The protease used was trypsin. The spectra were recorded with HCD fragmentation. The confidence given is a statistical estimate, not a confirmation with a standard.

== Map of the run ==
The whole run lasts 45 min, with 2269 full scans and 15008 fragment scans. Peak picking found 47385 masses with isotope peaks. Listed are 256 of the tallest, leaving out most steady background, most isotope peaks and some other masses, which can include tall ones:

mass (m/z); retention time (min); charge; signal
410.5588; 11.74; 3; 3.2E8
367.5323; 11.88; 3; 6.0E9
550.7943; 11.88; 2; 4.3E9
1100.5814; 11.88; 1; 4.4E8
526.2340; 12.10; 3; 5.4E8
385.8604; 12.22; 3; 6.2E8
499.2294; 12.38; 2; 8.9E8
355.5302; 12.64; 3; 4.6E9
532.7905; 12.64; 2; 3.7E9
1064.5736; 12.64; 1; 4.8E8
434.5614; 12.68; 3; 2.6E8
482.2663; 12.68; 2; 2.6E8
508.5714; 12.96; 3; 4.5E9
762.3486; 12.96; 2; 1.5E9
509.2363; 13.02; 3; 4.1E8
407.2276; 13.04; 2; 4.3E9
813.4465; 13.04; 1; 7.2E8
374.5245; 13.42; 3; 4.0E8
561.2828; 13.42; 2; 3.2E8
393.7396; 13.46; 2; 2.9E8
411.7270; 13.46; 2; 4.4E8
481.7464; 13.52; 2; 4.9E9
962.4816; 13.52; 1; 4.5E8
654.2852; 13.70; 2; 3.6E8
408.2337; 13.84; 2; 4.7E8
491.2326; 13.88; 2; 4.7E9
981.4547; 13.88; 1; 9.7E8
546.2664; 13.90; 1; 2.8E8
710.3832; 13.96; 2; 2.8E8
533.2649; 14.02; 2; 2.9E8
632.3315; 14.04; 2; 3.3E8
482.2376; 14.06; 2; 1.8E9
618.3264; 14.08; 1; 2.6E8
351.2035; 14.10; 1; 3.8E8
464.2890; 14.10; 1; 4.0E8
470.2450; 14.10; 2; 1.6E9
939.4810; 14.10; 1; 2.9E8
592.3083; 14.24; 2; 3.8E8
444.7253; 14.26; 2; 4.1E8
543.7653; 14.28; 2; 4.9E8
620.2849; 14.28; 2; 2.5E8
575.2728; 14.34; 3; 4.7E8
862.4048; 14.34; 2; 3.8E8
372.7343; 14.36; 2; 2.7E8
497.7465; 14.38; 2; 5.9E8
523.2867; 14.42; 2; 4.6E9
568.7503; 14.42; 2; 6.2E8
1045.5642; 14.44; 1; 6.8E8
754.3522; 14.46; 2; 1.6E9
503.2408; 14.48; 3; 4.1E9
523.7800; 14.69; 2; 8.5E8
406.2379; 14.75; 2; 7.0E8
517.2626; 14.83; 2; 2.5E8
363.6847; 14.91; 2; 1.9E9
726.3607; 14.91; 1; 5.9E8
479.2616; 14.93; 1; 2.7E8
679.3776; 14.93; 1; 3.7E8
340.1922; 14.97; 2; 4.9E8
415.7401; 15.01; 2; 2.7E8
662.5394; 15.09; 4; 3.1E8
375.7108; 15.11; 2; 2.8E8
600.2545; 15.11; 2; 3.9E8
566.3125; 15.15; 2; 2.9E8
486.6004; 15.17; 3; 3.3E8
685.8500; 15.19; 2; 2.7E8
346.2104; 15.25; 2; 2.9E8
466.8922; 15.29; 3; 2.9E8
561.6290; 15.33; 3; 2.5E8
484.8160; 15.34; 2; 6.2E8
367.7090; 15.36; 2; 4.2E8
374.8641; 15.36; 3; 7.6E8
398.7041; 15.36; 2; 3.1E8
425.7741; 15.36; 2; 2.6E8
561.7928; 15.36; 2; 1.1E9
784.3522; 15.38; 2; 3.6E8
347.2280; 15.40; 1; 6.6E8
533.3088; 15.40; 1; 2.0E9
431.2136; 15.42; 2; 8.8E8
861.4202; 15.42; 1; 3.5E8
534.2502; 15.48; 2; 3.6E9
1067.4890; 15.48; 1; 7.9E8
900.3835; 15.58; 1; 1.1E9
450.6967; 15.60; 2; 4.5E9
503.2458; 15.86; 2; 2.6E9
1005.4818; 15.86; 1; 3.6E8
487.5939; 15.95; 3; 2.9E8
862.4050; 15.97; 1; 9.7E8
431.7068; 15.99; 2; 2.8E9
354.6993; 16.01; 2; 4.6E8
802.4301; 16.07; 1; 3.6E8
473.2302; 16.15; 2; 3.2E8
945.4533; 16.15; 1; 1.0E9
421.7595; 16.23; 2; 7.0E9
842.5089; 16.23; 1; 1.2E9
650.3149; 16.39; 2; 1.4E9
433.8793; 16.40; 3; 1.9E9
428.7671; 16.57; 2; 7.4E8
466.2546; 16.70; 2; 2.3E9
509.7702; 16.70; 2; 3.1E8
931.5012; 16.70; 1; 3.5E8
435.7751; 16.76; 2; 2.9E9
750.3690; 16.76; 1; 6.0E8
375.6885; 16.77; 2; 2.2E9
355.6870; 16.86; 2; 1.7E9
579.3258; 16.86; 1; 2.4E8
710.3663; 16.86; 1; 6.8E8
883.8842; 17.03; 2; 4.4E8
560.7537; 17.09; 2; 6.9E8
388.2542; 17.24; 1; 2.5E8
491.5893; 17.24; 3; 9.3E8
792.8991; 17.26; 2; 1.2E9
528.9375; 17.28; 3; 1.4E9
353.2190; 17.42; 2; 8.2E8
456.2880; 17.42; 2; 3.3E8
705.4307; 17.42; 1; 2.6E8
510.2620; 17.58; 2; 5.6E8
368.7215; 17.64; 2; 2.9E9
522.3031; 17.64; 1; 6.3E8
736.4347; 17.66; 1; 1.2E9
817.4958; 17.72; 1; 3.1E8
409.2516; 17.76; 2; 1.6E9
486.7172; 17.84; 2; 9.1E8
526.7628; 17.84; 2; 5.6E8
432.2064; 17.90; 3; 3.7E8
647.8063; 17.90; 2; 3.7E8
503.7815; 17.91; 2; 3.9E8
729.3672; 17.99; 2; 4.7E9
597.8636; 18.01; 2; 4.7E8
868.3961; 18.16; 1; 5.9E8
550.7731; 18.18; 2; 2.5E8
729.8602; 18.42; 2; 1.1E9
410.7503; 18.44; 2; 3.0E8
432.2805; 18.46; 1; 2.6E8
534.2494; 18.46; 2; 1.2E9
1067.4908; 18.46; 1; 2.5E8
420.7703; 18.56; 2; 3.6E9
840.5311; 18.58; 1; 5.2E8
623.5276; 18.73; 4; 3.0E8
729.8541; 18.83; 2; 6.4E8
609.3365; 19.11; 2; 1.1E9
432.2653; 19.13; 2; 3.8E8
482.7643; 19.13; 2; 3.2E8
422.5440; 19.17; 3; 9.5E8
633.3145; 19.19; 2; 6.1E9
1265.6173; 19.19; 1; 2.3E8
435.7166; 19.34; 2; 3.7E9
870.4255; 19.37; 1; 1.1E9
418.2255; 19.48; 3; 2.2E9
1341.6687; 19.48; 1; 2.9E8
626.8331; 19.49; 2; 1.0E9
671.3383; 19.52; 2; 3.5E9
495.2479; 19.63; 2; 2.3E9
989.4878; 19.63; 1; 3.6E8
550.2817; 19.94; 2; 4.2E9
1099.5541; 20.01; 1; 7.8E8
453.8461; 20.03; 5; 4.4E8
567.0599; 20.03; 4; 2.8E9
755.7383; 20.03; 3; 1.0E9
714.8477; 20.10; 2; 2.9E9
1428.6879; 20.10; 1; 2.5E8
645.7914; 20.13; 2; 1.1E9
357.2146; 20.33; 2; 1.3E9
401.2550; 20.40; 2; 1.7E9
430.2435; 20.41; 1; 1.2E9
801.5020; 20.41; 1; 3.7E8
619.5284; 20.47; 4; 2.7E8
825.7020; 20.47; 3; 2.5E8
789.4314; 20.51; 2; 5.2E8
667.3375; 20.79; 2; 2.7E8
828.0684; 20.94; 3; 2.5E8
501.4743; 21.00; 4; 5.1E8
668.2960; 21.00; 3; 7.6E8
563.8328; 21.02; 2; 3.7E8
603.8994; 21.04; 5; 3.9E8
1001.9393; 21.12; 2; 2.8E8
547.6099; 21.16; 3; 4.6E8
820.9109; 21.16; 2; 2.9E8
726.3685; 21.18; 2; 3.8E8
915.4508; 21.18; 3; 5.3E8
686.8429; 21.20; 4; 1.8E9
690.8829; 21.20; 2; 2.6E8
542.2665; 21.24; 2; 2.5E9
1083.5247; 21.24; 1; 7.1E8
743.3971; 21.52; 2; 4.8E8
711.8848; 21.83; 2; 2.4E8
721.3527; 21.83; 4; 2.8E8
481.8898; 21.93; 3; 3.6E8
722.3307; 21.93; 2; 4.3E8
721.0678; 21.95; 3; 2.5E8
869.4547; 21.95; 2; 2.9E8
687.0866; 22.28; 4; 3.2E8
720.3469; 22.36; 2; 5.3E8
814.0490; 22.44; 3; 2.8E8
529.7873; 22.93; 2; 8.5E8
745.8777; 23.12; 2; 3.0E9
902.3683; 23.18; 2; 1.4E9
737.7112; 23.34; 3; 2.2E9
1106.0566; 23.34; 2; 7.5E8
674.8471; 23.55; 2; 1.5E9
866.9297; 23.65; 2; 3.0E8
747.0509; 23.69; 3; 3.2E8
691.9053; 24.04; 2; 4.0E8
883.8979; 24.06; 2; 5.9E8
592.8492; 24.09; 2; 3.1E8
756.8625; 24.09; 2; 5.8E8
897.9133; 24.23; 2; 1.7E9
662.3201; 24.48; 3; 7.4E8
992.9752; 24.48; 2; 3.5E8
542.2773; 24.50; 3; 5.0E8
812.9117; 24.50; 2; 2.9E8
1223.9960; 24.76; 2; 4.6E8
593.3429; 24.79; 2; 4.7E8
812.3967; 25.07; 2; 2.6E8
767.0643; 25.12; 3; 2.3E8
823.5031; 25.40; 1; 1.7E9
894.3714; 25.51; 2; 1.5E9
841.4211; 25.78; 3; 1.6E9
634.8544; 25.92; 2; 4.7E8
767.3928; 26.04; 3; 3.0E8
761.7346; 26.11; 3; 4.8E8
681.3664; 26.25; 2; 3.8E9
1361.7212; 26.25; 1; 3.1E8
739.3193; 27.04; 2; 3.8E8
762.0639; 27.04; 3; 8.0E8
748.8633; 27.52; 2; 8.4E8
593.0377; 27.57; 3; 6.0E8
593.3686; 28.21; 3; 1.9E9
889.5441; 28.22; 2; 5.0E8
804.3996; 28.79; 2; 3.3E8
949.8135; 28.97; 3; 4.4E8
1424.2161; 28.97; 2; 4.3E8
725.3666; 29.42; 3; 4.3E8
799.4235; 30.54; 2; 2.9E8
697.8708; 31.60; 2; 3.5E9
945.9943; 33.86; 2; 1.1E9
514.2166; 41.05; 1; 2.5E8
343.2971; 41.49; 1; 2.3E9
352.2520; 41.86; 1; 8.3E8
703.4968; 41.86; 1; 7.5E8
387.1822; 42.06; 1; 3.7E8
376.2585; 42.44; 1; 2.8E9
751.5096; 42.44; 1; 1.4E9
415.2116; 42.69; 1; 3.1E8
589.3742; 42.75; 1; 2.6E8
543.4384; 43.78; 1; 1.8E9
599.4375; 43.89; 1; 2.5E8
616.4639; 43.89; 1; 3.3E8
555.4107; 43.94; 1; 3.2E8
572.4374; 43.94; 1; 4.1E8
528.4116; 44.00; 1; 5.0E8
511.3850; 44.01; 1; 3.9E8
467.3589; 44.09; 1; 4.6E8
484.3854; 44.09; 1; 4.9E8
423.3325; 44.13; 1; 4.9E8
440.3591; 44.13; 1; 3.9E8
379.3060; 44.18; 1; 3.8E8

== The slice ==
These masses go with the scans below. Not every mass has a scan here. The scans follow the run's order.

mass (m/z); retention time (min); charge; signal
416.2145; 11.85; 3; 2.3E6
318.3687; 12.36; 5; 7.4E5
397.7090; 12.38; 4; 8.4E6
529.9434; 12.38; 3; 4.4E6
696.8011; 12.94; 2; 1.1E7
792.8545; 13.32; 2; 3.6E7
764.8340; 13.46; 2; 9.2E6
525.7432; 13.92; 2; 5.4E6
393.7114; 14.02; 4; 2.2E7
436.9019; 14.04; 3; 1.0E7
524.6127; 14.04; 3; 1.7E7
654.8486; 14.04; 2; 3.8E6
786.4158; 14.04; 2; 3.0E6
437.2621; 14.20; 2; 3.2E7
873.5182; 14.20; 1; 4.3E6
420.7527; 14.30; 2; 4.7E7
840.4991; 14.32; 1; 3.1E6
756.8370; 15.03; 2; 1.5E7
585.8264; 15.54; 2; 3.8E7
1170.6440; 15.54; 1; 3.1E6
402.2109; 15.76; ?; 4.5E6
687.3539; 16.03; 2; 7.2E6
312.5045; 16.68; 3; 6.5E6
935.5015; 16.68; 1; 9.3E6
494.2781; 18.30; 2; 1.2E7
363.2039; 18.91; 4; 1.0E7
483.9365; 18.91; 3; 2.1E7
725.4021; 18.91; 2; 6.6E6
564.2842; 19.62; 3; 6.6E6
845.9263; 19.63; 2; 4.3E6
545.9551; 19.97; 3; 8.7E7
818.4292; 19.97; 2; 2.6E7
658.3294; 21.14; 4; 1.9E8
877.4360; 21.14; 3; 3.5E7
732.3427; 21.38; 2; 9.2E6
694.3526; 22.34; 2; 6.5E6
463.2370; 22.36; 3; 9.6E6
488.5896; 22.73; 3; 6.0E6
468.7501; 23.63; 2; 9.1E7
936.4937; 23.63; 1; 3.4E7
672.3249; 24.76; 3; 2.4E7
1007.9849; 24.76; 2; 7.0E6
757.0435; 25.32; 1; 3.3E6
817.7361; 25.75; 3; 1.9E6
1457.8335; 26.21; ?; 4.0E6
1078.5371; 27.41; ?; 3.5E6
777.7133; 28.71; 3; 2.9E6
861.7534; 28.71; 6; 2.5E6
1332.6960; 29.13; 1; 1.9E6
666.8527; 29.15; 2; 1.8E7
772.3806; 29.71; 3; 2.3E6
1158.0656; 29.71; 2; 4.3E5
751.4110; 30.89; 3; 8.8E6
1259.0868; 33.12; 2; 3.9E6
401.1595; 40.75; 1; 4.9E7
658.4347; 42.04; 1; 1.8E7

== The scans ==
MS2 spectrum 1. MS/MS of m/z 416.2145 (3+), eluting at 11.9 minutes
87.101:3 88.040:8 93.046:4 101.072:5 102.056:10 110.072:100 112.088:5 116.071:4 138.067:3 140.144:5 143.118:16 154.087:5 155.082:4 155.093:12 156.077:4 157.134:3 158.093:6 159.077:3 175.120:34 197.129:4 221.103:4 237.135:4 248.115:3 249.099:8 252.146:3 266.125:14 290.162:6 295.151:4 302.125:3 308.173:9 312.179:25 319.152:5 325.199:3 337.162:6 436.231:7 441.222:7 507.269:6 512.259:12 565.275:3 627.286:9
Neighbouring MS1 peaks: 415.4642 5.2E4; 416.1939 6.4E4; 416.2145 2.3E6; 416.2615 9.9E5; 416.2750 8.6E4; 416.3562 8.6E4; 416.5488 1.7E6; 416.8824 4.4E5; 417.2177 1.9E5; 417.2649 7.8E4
Fragment annotation: imm D at 88.040, imm Q at 101.072, imm E at 102.056, imm H at 110.072, imm R-17 at 112.088, a2 at 143.118, y1-17 at 158.093, y1 at 175.120, VH internal at 237.135, HQ internal at 266.125, b3-18 at 290.162, y2-17 at 295.151, b3 at 308.173, y2 at 312.179, HQA internal at 337.162, b4 at 436.231, y3 at 441.222, b5 at 507.269, y4 at 512.259, y5 at 627.286
Match: AVHQALDAEHR
Reliability: firm, 99%
Runners-up: n/a

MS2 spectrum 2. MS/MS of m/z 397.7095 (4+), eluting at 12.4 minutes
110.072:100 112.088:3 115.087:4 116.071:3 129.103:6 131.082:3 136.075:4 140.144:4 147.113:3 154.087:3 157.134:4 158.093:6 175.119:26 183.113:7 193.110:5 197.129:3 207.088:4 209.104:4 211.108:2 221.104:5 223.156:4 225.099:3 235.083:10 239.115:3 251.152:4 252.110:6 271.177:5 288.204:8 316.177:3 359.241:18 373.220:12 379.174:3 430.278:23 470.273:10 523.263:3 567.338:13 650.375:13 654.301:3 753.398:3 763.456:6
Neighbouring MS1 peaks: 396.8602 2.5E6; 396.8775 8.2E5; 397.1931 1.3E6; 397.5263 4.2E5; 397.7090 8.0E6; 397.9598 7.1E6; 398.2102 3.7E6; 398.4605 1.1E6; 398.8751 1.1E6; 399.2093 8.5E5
Fragment annotation: imm H at 110.072, imm R-17 at 112.088, y1-17 at 158.093, y1 at 175.119, HS-18 internal at 207.088, HA internal at 209.104, b2-17 at 211.108, TH-18 internal at 221.104, HL-28 internal at 223.156, HS internal at 225.099, TH internal at 239.115, HL internal at 251.152, NH internal at 252.110, y2-17 at 271.177, y2 at 288.204, y3 at 359.241, y4 at 430.278, b5 at 523.263, y5 at 567.338, y6-64 at 650.375, y7-64 at 763.456
Match: LNHSATHLM(ox)HAALR
Reliability: good, 90%
Runners-up: n/a

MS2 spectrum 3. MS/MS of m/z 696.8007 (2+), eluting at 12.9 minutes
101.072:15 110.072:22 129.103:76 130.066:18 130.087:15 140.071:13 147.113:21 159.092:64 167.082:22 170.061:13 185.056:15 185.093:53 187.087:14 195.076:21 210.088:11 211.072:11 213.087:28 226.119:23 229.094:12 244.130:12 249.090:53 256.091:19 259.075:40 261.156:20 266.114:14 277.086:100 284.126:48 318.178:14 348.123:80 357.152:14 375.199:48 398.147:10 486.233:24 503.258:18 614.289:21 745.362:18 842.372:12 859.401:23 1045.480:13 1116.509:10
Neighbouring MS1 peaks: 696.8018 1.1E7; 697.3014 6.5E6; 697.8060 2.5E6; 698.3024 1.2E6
Fragment annotation: imm Q at 101.072, y1-18 at 129.103, y1-17 at 130.087, y1 at 147.113, imm W at 159.092, b2-64 at 213.087, NN internal at 229.094, y2-17 at 244.130, a2 at 249.090, b2-18 at 259.075, y2 at 261.156, b2 at 277.086, b3-64 at 284.126, y3 at 318.178, b3 at 348.123, NNQ internal at 357.152, y4 at 375.199, y5-17 at 486.233, y5 at 503.258, y6-17 at 614.289, y7 at 745.362, y8-17 at 842.372, y8 at 859.401, y9 at 1045.480
Match: M(ox)EAWNNQQGGNK
Reliability: firm, 99%
Runners-up: n/a

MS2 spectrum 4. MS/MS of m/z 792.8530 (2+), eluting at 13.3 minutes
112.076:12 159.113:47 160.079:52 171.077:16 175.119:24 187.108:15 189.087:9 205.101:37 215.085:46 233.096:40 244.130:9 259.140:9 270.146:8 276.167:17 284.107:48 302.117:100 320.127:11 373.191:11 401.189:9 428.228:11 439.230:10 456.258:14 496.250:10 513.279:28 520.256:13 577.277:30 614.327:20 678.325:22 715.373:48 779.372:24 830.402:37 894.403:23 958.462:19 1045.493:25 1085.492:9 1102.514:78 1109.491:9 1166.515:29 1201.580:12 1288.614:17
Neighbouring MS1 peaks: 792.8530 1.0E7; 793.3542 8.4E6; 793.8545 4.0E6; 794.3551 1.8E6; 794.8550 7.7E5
Fragment annotation: SV-28 internal at 159.113, TS-18 internal at 171.077, y1 at 175.119, SV internal at 187.108, TS internal at 189.087, a2 at 205.101, b2-18 at 215.085, b2 at 233.096, SVG internal at 244.130, y2-17 at 259.140, y2 at 276.167, b3-18 at 302.117, b3 at 320.127, b4-18 at 401.189, y4-64 at 456.258, y5-64 at 513.279, y4 at 520.256, y5 at 577.277, y6-64 at 614.327, y6 at 678.325, y7-64 at 715.373, y7 at 779.372, y8-64 at 830.402, y8 at 894.403, y9-64 at 958.462, y10-64 at 1045.493, y11-64 at 1102.514, y10 at 1109.491, y11 at 1166.515, y12-64 at 1201.580, y13-64 at 1288.614
Match: MTSVGSQDTTGPM(ox)TR
Reliability: firm, 99%
Runners-up: n/a

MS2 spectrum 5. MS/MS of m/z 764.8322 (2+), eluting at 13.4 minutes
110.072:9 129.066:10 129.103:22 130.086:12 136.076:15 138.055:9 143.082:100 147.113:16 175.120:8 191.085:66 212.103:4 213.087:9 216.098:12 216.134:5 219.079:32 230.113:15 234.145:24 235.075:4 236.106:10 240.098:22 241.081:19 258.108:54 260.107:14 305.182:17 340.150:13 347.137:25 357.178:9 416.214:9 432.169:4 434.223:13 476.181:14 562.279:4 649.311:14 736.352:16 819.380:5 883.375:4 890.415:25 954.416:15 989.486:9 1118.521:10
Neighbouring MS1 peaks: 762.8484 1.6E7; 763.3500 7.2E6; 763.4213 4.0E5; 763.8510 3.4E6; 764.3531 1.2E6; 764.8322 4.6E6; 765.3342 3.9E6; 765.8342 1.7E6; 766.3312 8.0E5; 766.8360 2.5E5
Fragment annotation: y1-18 at 129.103, y1-17 at 130.086, y1 at 147.113, a2 at 191.085, SQ internal at 216.098, y2-18 at 216.134, b2 at 219.079, QE-28 internal at 230.113, y2 at 234.145, M(ox)S internal at 235.075, QE-18 internal at 240.098, QE internal at 258.108, MQ internal at 260.107, y3 at 305.182, b3 at 347.137, QEV internal at 357.178, y4-18 at 416.214, SSQE internal at 432.169, y4 at 434.223, b4 at 476.181, y5 at 562.279, y6 at 649.311, y7 at 736.352, y8-64 at 819.380, y8 at 883.375, y9-64 at 890.415, y9 at 954.416, y10-64 at 989.486
Match: SMQEVAM(ox)SSQEASK
Reliability: firm, 99%
Runners-up: n/a

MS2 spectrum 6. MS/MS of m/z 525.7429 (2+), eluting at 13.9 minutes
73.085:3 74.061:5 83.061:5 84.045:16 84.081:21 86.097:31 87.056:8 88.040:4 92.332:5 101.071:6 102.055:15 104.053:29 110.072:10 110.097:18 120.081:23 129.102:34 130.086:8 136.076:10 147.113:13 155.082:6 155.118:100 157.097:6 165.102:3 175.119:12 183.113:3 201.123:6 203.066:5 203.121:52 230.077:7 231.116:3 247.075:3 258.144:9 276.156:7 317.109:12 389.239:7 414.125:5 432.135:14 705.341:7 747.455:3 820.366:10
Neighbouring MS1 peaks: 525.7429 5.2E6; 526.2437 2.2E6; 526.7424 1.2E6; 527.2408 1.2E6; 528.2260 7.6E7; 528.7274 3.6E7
Fragment annotation: imm E-18 at 84.045, imm K-17 at 84.081, imm L/I at 86.097, imm N at 87.056, imm D at 88.040, imm E at 102.055, imm M at 104.053, y1-18 at 129.102, y1-17 at 130.086, y1 at 147.113, a2 at 203.121, b2 at 231.116, y2-18 at 258.144, y2 at 276.156, DSN internal at 317.109, y3 at 389.239, DSND internal at 432.135, y6 at 705.341, y7 at 820.366
Match: VMDSNDLEK
Reliability: firm, 99%
Runners-up: n/a

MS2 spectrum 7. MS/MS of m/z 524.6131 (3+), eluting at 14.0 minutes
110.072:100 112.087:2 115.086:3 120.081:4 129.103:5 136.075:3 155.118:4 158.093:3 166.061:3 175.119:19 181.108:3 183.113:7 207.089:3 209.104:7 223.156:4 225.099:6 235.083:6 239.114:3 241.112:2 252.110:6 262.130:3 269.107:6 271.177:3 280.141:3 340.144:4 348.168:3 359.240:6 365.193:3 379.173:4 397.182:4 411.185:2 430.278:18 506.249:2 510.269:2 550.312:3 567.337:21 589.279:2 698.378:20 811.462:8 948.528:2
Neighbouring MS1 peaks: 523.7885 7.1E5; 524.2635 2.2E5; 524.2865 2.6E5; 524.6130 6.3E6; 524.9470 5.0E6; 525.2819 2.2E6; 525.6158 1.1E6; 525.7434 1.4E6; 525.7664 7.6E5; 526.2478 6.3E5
Against scan 2, this peptide measures about 15.99 Da lighter. Shared peaks include scan 2's y1, y3, y4 and y5.
Fragment annotation: imm H at 110.072, imm R-17 at 112.087, y1-17 at 158.093, y1 at 175.119, HA-28 internal at 181.108, HS-18 internal at 207.089, HA internal at 209.104, HS internal at 225.099, TH internal at 239.114, MH-28 internal at 241.112, NH internal at 252.110, MH internal at 269.107, y2-17 at 271.177, HAA internal at 280.141, MHA internal at 340.144, b3-17 at 348.168, y3 at 359.240, b3 at 365.193, HSAT internal at 397.182, MHAA internal at 411.185, y4 at 430.278, y5-17 at 550.312, y5 at 567.337, y6 at 698.378, y7 at 811.462, y8 at 948.528
Match: LNHSATHLMHAALR
Reliability: firm, 99%
Runners-up: n/a

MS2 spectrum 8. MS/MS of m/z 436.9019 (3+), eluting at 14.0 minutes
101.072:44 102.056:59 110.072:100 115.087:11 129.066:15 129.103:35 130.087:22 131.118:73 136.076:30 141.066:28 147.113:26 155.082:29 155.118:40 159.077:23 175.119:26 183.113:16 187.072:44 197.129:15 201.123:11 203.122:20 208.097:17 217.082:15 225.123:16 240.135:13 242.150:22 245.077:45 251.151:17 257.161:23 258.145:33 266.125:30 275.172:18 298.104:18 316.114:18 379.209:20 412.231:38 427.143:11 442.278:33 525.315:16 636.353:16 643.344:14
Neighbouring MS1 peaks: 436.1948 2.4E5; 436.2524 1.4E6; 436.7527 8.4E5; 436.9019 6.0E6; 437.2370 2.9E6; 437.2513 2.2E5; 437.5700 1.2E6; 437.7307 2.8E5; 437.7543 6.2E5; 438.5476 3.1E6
Fragment annotation: imm Q at 101.072, imm E at 102.056, imm H at 110.072, y1-18 at 129.103, y1-17 at 130.087, y1 at 147.113, b2-17 at 225.123, b2 at 242.150, y2-18 at 257.161, y2-17 at 258.145, y2 at 275.172, ADE-18 internal at 298.104, ADE internal at 316.114, QLH internal at 379.209, y3 at 412.231, y4 at 525.315, y5-17 at 636.353
Match: LQADEVQLHQK
Reliability: firm, 99%
Runners-up: n/a

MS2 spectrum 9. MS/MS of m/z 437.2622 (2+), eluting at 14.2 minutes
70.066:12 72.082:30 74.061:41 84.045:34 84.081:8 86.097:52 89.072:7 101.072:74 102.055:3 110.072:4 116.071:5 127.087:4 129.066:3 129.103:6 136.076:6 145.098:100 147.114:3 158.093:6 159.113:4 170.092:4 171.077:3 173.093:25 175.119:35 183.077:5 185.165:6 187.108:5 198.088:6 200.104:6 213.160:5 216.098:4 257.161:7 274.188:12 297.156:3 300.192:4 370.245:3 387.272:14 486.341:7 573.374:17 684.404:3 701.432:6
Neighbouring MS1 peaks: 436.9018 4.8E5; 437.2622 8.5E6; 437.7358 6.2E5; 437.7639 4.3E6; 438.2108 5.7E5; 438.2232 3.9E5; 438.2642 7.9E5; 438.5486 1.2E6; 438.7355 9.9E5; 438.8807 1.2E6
Fragment annotation: imm V at 72.082, a1 at 74.061, imm Q-17 at 84.045, imm L/I at 86.097, imm Q at 101.072, a2 at 145.098, y1-17 at 158.093, SV-28 internal at 159.113, b2 at 173.093, y1 at 175.119, VL-28 internal at 185.165, SV internal at 187.108, QS-18 internal at 198.088, AQ internal at 200.104, VL internal at 213.160, QS internal at 216.098, y2-17 at 257.161, y2 at 274.188, SVL internal at 300.192, y3-17 at 370.245, y3 at 387.272, y4 at 486.341, y5 at 573.374, y6-17 at 684.404, y6 at 701.432
Match: TAQSVLVR
Reliability: firm, 99%
Runners-up: n/a

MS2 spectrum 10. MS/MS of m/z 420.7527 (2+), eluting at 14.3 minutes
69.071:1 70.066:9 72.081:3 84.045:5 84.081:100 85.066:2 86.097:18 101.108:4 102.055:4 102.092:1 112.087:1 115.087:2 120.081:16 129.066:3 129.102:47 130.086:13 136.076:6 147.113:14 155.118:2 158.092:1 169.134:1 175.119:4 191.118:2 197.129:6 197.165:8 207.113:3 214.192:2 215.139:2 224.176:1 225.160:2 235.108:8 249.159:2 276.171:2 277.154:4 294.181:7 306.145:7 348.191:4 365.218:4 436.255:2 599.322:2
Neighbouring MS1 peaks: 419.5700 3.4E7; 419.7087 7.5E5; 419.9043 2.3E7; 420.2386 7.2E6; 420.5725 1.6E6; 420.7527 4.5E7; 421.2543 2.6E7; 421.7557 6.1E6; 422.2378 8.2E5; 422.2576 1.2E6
Fragment annotation: imm K-17 at 84.081, imm L/I at 86.097, a1 at 101.108, imm F at 120.081, y1-18 at 129.102, y1-17 at 130.086, imm Y at 136.076, y1 at 147.113, a2 at 214.192, b2-18 at 224.176, b2-17 at 225.160, y2-18 at 276.171, y2-17 at 277.154, y2 at 294.181, YAA internal at 306.145, y3-17 at 348.191, y3 at 365.218, y4 at 436.255, y5 at 599.322
Match: KIYAAFK
Reliability: firm, 99%
Runners-up: n/a

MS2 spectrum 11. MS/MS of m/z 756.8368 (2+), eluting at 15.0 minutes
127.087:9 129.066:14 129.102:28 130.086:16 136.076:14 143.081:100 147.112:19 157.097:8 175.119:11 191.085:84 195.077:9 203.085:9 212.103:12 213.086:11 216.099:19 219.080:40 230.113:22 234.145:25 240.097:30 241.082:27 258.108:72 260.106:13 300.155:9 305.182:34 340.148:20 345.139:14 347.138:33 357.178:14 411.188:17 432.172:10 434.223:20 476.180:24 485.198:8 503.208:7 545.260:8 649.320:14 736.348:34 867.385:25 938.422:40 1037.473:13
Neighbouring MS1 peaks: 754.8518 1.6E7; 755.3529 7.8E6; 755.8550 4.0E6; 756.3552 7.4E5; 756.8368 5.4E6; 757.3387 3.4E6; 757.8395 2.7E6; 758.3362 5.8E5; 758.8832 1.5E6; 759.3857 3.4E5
Relative to scan 5, the neutral mass is about 15.99 Da lighter. Recurring here: that scan's b3, b4, y1, y2, y3, y4, y6 and y7. Shifted by that mass: that scan's y8 to 867.385, y9 to 938.422.
Fragment annotation: y1-18 at 129.102, y1-17 at 130.086, y1 at 147.112, a2 at 191.085, AM internal at 203.085, SQ internal at 216.099, b2 at 219.080, QE-28 internal at 230.113, y2 at 234.145, QE-18 internal at 240.097, QE internal at 258.108, MQ internal at 260.106, EVA internal at 300.155, y3 at 305.182, SQE internal at 345.139, b3 at 347.138, QEV internal at 357.178, SSQE internal at 432.172, y4 at 434.223, b4 at 476.180, y5-17 at 545.260, y6 at 649.320, y7 at 736.348, y8 at 867.385, y9 at 938.422
Match: SMQEVAMSSQEASK
Reliability: firm, 99%
Runners-up: n/a

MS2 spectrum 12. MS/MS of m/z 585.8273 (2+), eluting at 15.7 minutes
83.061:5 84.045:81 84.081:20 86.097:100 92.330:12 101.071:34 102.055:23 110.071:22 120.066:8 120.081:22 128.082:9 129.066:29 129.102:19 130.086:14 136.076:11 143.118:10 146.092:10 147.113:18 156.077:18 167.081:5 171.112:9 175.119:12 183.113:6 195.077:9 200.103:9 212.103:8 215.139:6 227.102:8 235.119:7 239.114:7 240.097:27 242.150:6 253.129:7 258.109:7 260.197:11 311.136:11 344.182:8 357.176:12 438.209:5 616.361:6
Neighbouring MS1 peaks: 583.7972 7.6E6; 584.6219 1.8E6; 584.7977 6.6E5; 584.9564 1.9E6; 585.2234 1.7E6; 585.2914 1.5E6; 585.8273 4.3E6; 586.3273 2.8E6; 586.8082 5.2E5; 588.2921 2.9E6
Fragment annotation: imm E-18 at 84.045, imm K-17 at 84.081, imm L/I at 86.097, a1 at 101.071, imm E at 102.055, y1-18 at 129.102, y1-17 at 130.086, y1 at 147.113, b2-18 at 239.114, b2-17 at 240.097, y2 at 260.197, b3-17 at 311.136, QVE internal at 357.176, b4-18 at 438.209, y5 at 616.361
Match: QQAQVEQVLK
Reliability: good, 90%
Runners-up: n/a

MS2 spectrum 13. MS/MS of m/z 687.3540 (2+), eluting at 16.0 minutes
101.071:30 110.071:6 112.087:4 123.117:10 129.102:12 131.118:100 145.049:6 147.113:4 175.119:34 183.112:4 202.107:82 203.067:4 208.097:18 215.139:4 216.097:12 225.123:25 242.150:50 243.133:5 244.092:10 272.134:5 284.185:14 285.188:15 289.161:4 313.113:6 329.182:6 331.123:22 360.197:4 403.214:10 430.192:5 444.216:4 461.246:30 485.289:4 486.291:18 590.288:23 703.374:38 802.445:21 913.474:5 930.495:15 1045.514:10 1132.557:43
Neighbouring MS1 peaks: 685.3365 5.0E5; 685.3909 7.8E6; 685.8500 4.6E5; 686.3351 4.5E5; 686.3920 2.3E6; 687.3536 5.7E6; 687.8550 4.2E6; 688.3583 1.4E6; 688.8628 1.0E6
Fragment annotation: imm Q at 101.071, imm R-17 at 112.087, y1 at 175.119, SD internal at 203.067, LE-28 internal at 215.139, QS internal at 216.097, b2-17 at 225.123, b2 at 242.150, LE internal at 243.133, DQ internal at 244.092, y2-17 at 272.134, y2 at 289.161, QSD-18 internal at 313.113, b3 at 329.182, QSD internal at 331.123, y3 at 360.197, SDQV internal at 430.192, y4 at 461.246, y5 at 590.288, y6 at 703.374, y7 at 802.445, y8 at 930.495, y9 at 1045.514, y10 at 1132.557
Match: LQSDQVLETANR
Reliability: firm, 99%
Runners-up: n/a

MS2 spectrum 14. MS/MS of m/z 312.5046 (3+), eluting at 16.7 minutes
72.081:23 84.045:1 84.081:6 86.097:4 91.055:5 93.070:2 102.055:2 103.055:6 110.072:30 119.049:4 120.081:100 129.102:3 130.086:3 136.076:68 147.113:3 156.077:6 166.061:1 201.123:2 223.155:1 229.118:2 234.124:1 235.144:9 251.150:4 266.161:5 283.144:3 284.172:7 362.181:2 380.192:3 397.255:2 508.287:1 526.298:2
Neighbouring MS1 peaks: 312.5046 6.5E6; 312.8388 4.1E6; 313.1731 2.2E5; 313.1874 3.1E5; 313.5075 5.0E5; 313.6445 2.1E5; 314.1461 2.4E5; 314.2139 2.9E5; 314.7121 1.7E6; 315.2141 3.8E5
Fragment annotation: imm V at 72.081, imm E-18 at 84.045, imm K-17 at 84.081, imm L/I at 86.097, imm E at 102.055, imm H at 110.072, imm F at 120.081, y1-18 at 129.102, y1-17 at 130.086, imm Y at 136.076, y1 at 147.113, VE-28 internal at 201.123, LH-28 internal at 223.155, VE internal at 229.118, LH internal at 251.150, y2-18 at 266.161, a2 at 283.144, y2 at 284.172, ELH-18 internal at 362.181, ELH internal at 380.192, y3 at 397.255, y4-18 at 508.287, y4 at 526.298
Match: FYVELHK
Reliability: good, 95%
Runners-up: n/a

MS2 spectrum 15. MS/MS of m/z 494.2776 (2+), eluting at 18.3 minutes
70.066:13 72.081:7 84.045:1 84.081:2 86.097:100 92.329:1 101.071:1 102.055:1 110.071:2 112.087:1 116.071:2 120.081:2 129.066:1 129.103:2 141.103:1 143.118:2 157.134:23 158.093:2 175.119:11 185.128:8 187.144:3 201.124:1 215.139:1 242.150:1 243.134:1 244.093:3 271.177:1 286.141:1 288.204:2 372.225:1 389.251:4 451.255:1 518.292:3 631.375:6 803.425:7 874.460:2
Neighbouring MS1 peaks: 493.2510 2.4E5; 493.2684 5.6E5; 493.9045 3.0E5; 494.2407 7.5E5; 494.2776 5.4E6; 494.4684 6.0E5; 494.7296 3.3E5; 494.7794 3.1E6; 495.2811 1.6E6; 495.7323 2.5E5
Fragment annotation: imm E-18 at 84.045, imm L/I at 86.097, AG-28 internal at 101.071, imm E at 102.055, imm R-17 at 112.087, AG internal at 129.066, a2 at 157.134, y1-17 at 158.093, y1 at 175.119, b2 at 185.128, TL-28 internal at 187.144, TL internal at 215.139, b3 at 242.150, LE internal at 243.134, AGD internal at 244.093, y2-17 at 271.177, GDL internal at 286.141, y2 at 288.204, y3-17 at 372.225, y3 at 389.251, y4 at 518.292, y5 at 631.375, y7 at 803.425, y8 at 874.460
Match: LAGDLETLR
Reliability: firm, 99%
Runners-up: n/a

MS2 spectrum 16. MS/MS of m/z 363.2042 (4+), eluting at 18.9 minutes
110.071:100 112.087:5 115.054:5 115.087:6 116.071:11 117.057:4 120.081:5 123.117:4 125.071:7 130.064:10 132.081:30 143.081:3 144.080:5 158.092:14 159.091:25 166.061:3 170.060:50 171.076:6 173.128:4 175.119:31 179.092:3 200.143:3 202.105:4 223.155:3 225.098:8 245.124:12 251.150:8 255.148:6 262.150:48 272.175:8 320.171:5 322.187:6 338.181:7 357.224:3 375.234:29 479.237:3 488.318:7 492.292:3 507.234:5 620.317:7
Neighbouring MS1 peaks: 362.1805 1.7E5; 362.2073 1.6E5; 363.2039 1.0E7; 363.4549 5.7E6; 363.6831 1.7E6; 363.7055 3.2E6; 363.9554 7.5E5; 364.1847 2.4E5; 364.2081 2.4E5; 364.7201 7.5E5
Fragment annotation: imm H at 110.071, imm R-17 at 112.087, y1-17 at 158.092, imm W at 159.091, y1 at 175.119, LH-28 internal at 223.155, HS internal at 225.098, y2-17 at 245.124, LH internal at 251.150, y2 at 262.150, a2 at 272.175, LHS-18 internal at 320.171, LHS internal at 338.181, y3-18 at 357.224, y3 at 375.234, y4 at 488.318
Match: WLHSLHSTLLSR
Reliability: good, 90%
Runners-up: n/a

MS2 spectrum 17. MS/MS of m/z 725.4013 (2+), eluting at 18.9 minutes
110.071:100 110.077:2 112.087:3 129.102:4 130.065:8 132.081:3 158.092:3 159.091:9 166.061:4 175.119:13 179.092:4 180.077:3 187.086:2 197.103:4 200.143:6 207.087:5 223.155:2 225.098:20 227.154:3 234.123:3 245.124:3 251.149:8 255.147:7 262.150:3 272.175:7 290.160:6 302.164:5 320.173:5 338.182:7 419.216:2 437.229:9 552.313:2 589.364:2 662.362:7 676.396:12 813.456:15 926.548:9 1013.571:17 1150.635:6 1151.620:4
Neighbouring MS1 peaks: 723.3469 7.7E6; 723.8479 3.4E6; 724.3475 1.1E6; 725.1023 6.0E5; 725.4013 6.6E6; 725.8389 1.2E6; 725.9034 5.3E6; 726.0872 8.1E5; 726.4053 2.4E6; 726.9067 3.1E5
Fragment annotation: imm H at 110.071, imm R-17 at 112.087, y1-17 at 158.092, imm W at 159.091, y1 at 175.119, HS-28 internal at 197.103, HS-18 internal at 207.087, LH-28 internal at 223.155, HS internal at 225.098, y2-17 at 245.124, LH internal at 251.149, y2 at 262.150, a2 at 272.175, LHS-18 internal at 320.173, LHS internal at 338.182, b3-18 at 419.216, b3 at 437.229, y5 at 589.364, y6 at 676.396, y7 at 813.456, y8 at 926.548, y9 at 1013.571, y10 at 1150.635
Match: WLHSLHSTLLSR
Reliability: firm, 99%
Runners-up: n/a

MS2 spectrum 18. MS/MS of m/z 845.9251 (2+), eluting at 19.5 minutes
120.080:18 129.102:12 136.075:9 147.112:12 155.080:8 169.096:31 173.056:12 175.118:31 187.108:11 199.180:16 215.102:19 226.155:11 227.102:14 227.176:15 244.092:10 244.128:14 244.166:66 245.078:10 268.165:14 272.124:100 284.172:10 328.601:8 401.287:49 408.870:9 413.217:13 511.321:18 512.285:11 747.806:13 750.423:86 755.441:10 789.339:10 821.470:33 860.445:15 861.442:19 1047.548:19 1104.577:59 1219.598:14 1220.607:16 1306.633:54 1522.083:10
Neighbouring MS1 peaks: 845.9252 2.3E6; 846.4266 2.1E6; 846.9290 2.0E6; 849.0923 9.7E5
Fragment annotation: GP internal at 155.080, AP internal at 169.096, b2 at 173.056, y1 at 175.118, DV-28 internal at 187.108, IL-28 internal at 199.180, DV internal at 215.102, PE internal at 227.102, IL internal at 227.176, a3 at 244.128, b3 at 272.124, y3 at 401.287, y6 at 750.423, y7 at 821.470, y9 at 1047.548, y10 at 1104.577, y11 at 1219.598, y11 M+1 at 1220.607, y12 at 1306.633
Match: GDVISDGPEAPHDILR
Reliability: firm, 99%
Runners-up: n/a

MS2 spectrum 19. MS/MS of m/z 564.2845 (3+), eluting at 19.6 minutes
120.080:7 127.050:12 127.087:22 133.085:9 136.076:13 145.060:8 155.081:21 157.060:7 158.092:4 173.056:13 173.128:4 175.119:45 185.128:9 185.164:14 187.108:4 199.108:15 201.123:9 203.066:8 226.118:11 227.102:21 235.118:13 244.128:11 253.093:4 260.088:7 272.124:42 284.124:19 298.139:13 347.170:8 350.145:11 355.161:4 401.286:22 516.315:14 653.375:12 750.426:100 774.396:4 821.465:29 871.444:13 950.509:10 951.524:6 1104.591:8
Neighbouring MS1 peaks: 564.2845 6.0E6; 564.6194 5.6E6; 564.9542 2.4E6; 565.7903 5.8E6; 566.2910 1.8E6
Same neutral mass as scan 18, at another charge and at about the same time. Shared peaks include scan 18's b2, b3, y1, y3, y6, y7 and y10.
Fragment annotation: GP-28 internal at 127.087, a2 at 145.060, GP internal at 155.081, y1-17 at 158.092, b2 at 173.056, IS-28 internal at 173.128, y1 at 175.119, PE-28 internal at 199.108, IS internal at 201.123, SD internal at 203.066, PE internal at 227.102, PH internal at 235.118, a3 at 244.128, HD internal at 253.093, SDG internal at 260.088, b3 at 272.124, GPE internal at 284.124, PEA internal at 298.139, PHD internal at 350.145, GPEA internal at 355.161, y3 at 401.286, y4 at 516.315, y5 at 653.375, y6 at 750.426, y7 at 821.465, y8 at 950.509, y10 at 1104.591
Match: GDVISDGPEAPHDILR
Reliability: firm, 99%
Runners-up: n/a

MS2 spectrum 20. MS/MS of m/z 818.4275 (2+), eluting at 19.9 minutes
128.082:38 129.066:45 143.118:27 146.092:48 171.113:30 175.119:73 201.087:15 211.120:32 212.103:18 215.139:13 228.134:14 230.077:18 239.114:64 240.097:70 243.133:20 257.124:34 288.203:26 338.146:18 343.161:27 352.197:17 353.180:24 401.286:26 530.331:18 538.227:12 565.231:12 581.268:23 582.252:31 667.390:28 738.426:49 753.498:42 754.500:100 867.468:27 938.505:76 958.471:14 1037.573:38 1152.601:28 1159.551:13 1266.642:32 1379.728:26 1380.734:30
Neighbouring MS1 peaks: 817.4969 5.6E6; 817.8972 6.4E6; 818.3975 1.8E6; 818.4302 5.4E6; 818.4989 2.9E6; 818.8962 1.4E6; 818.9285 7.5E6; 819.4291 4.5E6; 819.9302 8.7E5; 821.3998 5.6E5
Fragment annotation: VA-28 internal at 143.118, VA internal at 171.113, y1 at 175.119, AE internal at 201.087, EL-28 internal at 215.139, LN internal at 228.134, ND internal at 230.077, b2-18 at 239.114, b2-17 at 240.097, EL internal at 243.133, b2 at 257.124, y2 at 288.203, EAH internal at 338.146, LND internal at 343.161, b3-18 at 352.197, b3-17 at 353.180, y3 at 401.286, y4 at 530.331, b5-18 at 581.268, b5-17 at 582.252, y5 at 667.390, y6 at 738.426, y7 at 867.468, y8 at 938.505, y9 at 1037.573, y10 at 1152.601, y11 at 1266.642, y12 at 1379.728, y12 M+1 at 1380.734
Match: QQLNDVAEAHELLR
Reliability: firm, 99%
Runners-up: n/a

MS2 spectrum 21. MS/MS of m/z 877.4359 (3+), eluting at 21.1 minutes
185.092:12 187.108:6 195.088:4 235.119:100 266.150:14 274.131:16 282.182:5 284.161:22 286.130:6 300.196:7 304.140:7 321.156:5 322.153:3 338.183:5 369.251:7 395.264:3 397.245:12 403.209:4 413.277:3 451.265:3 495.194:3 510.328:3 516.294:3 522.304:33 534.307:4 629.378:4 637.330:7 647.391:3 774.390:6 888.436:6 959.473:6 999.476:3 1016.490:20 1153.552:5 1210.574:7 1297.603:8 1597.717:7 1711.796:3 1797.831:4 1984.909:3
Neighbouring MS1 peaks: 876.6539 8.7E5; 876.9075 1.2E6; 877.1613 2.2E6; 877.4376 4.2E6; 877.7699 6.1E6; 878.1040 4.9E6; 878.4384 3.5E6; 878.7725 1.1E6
Fragment annotation: PS internal at 185.092, SV internal at 187.108, GH internal at 195.088, b2 at 235.119, PSV-18 internal at 266.150, PSV internal at 284.161, b3-18 at 304.140, y2-17 at 321.156, b3 at 322.153, y2 at 338.183, PSVI internal at 397.245, b4-18 at 403.209, SVII internal at 413.277, y3 at 451.265, PSVII internal at 510.328, b5-18 at 516.294, y4 at 522.304, b5 at 534.307, b6-18 at 629.378, y5 at 637.330, b6 at 647.391, y6 at 774.390, y7 at 888.436, y8 at 959.473, y9-17 at 999.476, y9 at 1016.490, y10 at 1153.552, y11 at 1210.574, y12 at 1297.603, y15 at 1597.717, y17 at 1797.831
Match: HPSVIIWSLGNESGHGANHDALYR
Reliability: firm, 99%
Runners-up: n/a

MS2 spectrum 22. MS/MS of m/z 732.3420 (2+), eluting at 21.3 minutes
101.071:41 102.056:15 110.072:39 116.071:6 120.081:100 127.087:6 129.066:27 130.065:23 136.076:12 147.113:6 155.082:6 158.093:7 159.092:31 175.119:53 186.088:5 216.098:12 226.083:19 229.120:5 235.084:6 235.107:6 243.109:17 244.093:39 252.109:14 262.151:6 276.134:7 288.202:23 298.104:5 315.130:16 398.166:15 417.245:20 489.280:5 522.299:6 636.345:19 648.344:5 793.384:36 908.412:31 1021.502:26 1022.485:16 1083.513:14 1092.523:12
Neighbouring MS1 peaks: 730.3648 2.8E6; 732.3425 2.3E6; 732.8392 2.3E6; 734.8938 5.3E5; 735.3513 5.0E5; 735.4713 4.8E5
Fragment annotation: a2 at 101.071, imm E at 102.056, imm F at 120.081, b2 at 129.066, y1-17 at 158.093, y1 at 175.119, AN internal at 186.088, NE-28 internal at 216.098, b3-17 at 226.083, ID internal at 229.120, b3 at 243.109, NE internal at 244.093, y2 at 288.202, ANE internal at 315.130, y3 at 417.245, y6 at 793.384, y7 at 908.412, y8 at 1021.502, y9 at 1092.523
Match: GANEAIDFNDELR
Reliability: firm, 99%
Runners-up: n/a

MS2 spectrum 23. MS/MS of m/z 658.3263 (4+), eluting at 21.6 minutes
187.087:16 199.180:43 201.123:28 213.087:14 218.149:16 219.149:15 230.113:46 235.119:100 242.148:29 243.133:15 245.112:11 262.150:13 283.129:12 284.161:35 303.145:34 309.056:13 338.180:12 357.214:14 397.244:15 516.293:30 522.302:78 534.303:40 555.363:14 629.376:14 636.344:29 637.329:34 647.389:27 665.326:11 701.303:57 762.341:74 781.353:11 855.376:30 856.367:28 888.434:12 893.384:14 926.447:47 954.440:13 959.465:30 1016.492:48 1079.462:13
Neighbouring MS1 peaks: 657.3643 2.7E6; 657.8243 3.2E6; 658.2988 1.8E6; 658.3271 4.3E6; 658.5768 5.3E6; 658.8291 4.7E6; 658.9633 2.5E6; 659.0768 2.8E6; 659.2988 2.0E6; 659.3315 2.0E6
Same neutral mass as scan 21, at another charge and at about the same time. Recurring here: that scan's b5, b6, y2, y4, y5, y7, y8 and y9.
Fragment annotation: SL internal at 201.123, b2 at 235.119, PSV internal at 284.161, y2 at 338.180, PSVI internal at 397.244, b5-18 at 516.293, y4 at 522.302, b5 at 534.303, b6-18 at 629.376, y5 at 637.329, b6 at 647.389, b19^3 at 665.326, y14-17^2 at 762.341, y7 at 888.434, y8 at 959.465, y9 at 1016.492
Match: HPSVIIWSLGNESGHGANHDALYR
Reliability: good, 90%
Runners-up: n/a

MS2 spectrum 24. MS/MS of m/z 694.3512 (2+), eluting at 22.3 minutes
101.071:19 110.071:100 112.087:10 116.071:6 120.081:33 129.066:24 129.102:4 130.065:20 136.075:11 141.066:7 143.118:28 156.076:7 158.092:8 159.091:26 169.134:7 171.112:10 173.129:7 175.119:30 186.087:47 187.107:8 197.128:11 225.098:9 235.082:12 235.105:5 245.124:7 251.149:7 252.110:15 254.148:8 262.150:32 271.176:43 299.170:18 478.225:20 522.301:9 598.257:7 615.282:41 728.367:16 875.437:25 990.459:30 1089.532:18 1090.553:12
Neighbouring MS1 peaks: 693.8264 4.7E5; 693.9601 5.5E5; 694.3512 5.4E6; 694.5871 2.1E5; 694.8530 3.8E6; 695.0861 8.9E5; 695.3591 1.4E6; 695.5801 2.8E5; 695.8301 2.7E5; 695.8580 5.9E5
Fragment annotation: a2 at 101.071, imm H at 110.071, imm R-17 at 112.087, imm F at 120.081, b2 at 129.066, GL-28 internal at 143.118, a3 at 158.092, GL internal at 171.112, y1 at 175.119, b3 at 186.087, HS internal at 225.098, y2-17 at 245.124, IH internal at 251.149, y2 at 262.150, a4 at 271.176, b4 at 299.170, y4 at 478.225, y5-17 at 598.257, y5 at 615.282, y6 at 728.367, y7 at 875.437, y8 at 990.459, y9 at 1089.532
Match: GAGLVDFIHSESR
Reliability: firm, 99%
Runners-up: n/a

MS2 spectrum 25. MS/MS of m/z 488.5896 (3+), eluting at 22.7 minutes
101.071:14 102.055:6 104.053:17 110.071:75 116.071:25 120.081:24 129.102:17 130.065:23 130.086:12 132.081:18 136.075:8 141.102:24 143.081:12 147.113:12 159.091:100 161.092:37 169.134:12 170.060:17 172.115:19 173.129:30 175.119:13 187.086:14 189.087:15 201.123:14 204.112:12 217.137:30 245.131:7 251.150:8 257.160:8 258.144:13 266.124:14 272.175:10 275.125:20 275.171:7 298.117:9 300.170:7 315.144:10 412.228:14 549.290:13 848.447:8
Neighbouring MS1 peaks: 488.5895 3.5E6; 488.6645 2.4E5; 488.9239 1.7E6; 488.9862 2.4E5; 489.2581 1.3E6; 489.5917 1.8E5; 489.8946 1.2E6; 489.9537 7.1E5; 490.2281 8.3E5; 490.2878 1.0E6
Fragment annotation: imm Q at 101.071, imm H at 110.071, y1-18 at 129.102, y1-17 at 130.086, y1 at 147.113, imm W at 159.091, a2 at 161.092, SI-28 internal at 173.129, b2 at 189.087, SI internal at 201.123, IH internal at 251.150, y2-18 at 257.160, y2-17 at 258.144, HQ internal at 266.124, IW-28 internal at 272.175, HH internal at 275.125, y2 at 275.171, IW internal at 300.170, WQ internal at 315.144, y3 at 412.228, y4 at 549.290, y6 at 848.447
Match: TSIWQWIHHQK
Reliability: firm, 99%
Runners-up: n/a

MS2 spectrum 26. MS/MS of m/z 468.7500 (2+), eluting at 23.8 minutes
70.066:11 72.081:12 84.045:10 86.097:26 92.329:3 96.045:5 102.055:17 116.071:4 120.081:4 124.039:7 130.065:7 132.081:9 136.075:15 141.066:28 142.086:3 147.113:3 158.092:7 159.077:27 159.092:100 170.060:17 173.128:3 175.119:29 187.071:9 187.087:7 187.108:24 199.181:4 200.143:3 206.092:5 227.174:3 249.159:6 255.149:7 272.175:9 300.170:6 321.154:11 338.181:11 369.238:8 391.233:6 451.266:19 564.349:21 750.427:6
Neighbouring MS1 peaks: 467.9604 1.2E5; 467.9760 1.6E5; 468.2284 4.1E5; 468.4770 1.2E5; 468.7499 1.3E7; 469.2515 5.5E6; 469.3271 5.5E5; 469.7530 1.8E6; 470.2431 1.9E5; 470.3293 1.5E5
Fragment annotation: imm E-18 at 84.045, imm L/I at 86.097, imm E at 102.055, imm Y at 136.075, y1-17 at 158.092, a2 at 159.077, imm W at 159.092, y1 at 175.119, b2 at 187.071, LL-28 internal at 199.181, LL internal at 227.174, WL-28 internal at 272.175, WL internal at 300.170, y2-17 at 321.154, y2 at 338.181, y3 at 451.266, y4 at 564.349, y5 at 750.427
Match: GEWLLYR
Reliability: firm, 99%
Runners-up: n/a

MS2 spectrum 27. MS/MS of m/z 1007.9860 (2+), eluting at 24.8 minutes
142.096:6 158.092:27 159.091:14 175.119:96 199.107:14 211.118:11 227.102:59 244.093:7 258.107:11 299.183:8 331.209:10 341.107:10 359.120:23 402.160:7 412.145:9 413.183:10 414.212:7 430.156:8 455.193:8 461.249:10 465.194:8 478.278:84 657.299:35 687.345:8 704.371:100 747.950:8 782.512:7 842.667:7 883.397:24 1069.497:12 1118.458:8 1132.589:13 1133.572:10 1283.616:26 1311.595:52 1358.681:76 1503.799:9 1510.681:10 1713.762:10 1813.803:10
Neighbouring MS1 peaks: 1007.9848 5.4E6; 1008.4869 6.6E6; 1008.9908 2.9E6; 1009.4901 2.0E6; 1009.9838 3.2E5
Fragment annotation: y1-17 at 158.092, imm W at 159.091, y1 at 175.119, PE-28 internal at 199.107, PE internal at 227.102, b3 at 244.093, DAA internal at 258.107, AAR internal at 299.183, y3 at 331.209, b4-18 at 341.107, b4 at 359.120, a5 at 402.160, b5-18 at 412.145, PEW internal at 413.183, DAAR internal at 414.212, b5 at 430.156, y4-17 at 461.249, y4 at 478.278, b7 at 657.299, y6-17 at 687.345, y6 at 704.371, b9 at 883.397, y9 at 1132.589, b12 at 1311.595, y11 at 1358.681
Match: AGDDAARPEWLEPEFGVR
Reliability: firm, 99%
Runners-up: n/a

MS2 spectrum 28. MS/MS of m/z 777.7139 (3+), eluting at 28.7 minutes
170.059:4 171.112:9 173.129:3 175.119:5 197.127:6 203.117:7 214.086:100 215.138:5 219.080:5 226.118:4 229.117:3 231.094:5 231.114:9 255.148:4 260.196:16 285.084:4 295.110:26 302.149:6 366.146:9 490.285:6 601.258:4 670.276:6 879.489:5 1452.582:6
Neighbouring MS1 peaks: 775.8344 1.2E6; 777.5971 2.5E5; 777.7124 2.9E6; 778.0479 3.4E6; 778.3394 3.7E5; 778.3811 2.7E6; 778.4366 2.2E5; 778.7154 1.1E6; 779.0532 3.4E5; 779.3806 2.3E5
Fragment annotation: b2-64 at 231.114, y2 at 260.196, b2 at 295.110, b3-64 at 302.149, b3 at 366.146, y4 at 490.285
Match: FM(ox)AVEWDKETAQEFITEIK
Reliability: good, 90%
Runners-up: n/a

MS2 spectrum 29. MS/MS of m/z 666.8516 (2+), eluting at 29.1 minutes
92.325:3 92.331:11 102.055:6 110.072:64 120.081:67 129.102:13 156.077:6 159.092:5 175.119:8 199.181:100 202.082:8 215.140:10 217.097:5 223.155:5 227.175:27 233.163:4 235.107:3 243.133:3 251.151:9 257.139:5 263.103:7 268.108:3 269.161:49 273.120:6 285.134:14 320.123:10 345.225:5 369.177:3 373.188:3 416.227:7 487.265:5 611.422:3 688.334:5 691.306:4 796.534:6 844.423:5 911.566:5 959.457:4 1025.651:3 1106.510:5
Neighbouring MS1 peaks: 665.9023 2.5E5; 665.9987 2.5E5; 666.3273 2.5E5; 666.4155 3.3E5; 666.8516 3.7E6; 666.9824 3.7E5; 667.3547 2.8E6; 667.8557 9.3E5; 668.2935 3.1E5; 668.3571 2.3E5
Fragment annotation: imm H at 110.072, imm F at 120.081, a2 at 199.181, NS internal at 202.082, b2 at 227.175, FD-28 internal at 235.107, y2-18 at 251.151, FH-28 internal at 257.139, FD internal at 263.103, y2 at 269.161, NSA internal at 273.120, FH internal at 285.134, FDG internal at 320.123, y3 at 416.227, y4 at 487.265, y6 at 688.334, y8 at 844.423, y9 at 959.457, y10 at 1106.510
Match: IIFDGVNSAFHL
Reliability: firm, 99%
Runners-up: n/a

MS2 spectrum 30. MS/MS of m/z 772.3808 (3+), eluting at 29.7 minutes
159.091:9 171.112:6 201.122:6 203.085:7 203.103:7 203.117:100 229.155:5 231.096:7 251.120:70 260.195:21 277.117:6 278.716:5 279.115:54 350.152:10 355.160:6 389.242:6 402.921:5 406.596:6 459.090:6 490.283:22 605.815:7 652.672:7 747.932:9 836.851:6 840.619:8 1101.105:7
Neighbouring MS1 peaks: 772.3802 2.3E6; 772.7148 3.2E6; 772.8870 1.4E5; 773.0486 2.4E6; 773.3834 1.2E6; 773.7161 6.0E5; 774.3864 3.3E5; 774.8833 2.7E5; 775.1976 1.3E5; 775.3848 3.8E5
Against scan 28, this peptide measures about 16.00 Da lighter. Shared peaks include scan 28's y2 and y4. Shifted by that mass: scan 28's b2 to 279.115, b3 to 350.152.
Fragment annotation: imm W at 159.091, AV internal at 171.112, MA internal at 203.085, ET-28 internal at 203.103, ET internal at 231.096, a2 at 251.120, y2 at 260.195, EF internal at 277.117, b2 at 279.115, b3 at 350.152, y3 at 389.242, y4 at 490.283
Match: FMAVEWDKETAQEFITEIK
Reliability: good, 90%
Runners-up: n/a

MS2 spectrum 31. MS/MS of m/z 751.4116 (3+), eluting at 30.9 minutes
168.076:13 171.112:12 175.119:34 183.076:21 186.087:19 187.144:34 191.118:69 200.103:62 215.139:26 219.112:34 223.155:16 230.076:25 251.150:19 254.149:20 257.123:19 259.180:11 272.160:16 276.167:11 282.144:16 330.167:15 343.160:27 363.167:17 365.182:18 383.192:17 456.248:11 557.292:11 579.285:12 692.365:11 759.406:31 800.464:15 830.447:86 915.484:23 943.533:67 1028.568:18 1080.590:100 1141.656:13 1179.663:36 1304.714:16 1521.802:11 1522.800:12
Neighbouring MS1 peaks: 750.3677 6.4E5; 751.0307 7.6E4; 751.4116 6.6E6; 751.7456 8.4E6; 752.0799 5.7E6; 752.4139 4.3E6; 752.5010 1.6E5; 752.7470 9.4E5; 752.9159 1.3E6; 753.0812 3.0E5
Fragment annotation: GL internal at 171.112, y1 at 175.119, QG internal at 186.087, LT-28 internal at 187.144, a2 at 191.118, AQ internal at 200.103, LT internal at 215.139, b2 at 219.112, HL-28 internal at 223.155, DN internal at 230.076, HL internal at 251.150, GLT-18 internal at 254.149, QQ internal at 257.123, GLT internal at 272.160, y2 at 276.167, TLD internal at 330.167, LDN internal at 343.160, LDNL internal at 456.248, y6 at 759.406, y7 at 830.447, y8 at 943.533, y9 at 1080.590, y10 at 1179.663, y13 at 1521.802, y13 M+1 at 1522.800
Match: FAQGLTLDNLVHLANQQLTR
Reliability: good, 90%
Runners-up: n/a

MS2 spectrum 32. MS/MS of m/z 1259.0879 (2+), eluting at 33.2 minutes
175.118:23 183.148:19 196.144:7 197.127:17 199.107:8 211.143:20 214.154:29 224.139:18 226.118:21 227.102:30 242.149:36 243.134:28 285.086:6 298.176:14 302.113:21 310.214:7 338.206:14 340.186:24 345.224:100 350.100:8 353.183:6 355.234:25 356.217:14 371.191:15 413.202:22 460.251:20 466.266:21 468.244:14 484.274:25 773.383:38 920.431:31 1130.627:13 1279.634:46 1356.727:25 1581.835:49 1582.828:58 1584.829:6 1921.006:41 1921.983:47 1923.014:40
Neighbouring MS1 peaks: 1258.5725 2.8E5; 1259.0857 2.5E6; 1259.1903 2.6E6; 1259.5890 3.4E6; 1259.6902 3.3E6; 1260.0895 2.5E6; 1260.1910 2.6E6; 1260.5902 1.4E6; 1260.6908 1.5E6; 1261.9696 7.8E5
Fragment annotation: no assignments
Match: none found
Part of the spectrum fits: QLIELPELPQPESAGQLWLTVR (2+, m/z 1259.19): y1 at 175.118, b2 at 242.149, b3 at 355.234, b4 at 484.274, y10 at 1130.627, y12 at 1356.727, y14 at 1581.835, y17 at 1921.006

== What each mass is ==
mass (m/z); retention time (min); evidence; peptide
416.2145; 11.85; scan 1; AVHQALDAEHR
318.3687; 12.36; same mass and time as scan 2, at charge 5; LNHSATHLM(ox)HAALR
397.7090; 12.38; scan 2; LNHSATHLM(ox)HAALR
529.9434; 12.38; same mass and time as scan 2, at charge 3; LNHSATHLM(ox)HAALR
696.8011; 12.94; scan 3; M(ox)EAWNNQQGGNK
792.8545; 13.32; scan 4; MTSVGSQDTTGPM(ox)TR
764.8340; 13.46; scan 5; SMQEVAM(ox)SSQEASK
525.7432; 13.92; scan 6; VMDSNDLEK
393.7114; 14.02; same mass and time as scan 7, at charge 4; LNHSATHLMHAALR
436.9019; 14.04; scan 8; LQADEVQLHQK
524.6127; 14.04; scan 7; LNHSATHLMHAALR
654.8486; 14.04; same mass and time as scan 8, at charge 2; LQADEVQLHQK
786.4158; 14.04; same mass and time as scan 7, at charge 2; LNHSATHLMHAALR
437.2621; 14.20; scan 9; TAQSVLVR
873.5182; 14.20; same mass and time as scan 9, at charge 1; TAQSVLVR
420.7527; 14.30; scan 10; KIYAAFK
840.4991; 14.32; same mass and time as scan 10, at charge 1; KIYAAFK
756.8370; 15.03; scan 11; SMQEVAMSSQEASK
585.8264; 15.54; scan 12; QQAQVEQVLK
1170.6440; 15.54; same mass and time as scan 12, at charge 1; QQAQVEQVLK
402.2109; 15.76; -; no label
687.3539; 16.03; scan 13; LQSDQVLETANR
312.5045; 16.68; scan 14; FYVELHK
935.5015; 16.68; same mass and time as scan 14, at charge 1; FYVELHK
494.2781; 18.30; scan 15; LAGDLETLR
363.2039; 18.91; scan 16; WLHSLHSTLLSR
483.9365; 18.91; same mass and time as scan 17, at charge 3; WLHSLHSTLLSR
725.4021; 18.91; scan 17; WLHSLHSTLLSR
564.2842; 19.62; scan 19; GDVISDGPEAPHDILR
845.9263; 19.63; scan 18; GDVISDGPEAPHDILR
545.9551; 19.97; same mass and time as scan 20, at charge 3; QQLNDVAEAHELLR
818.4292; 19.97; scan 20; QQLNDVAEAHELLR
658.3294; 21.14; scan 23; HPSVIIWSLGNESGHGANHDALYR
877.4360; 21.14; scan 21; HPSVIIWSLGNESGHGANHDALYR
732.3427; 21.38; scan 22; GANEAIDFNDELR
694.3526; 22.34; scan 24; GAGLVDFIHSESR
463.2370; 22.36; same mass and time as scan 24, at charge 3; GAGLVDFIHSESR
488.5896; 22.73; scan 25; TSIWQWIHHQK
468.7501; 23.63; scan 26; GEWLLYR
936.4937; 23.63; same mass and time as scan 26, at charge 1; GEWLLYR
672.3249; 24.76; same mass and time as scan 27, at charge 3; AGDDAARPEWLEPEFGVR
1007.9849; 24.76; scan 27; AGDDAARPEWLEPEFGVR
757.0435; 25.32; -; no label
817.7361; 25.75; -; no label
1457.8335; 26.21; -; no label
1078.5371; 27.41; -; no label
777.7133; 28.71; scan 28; FM(ox)AVEWDKETAQEFITEIK
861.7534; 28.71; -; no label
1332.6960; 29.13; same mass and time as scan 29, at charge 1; IIFDGVNSAFHL
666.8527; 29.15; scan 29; IIFDGVNSAFHL
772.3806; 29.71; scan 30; FMAVEWDKETAQEFITEIK
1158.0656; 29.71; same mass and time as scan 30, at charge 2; FMAVEWDKETAQEFITEIK
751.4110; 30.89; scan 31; FAQGLTLDNLVHLANQQLTR
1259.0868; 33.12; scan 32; no label
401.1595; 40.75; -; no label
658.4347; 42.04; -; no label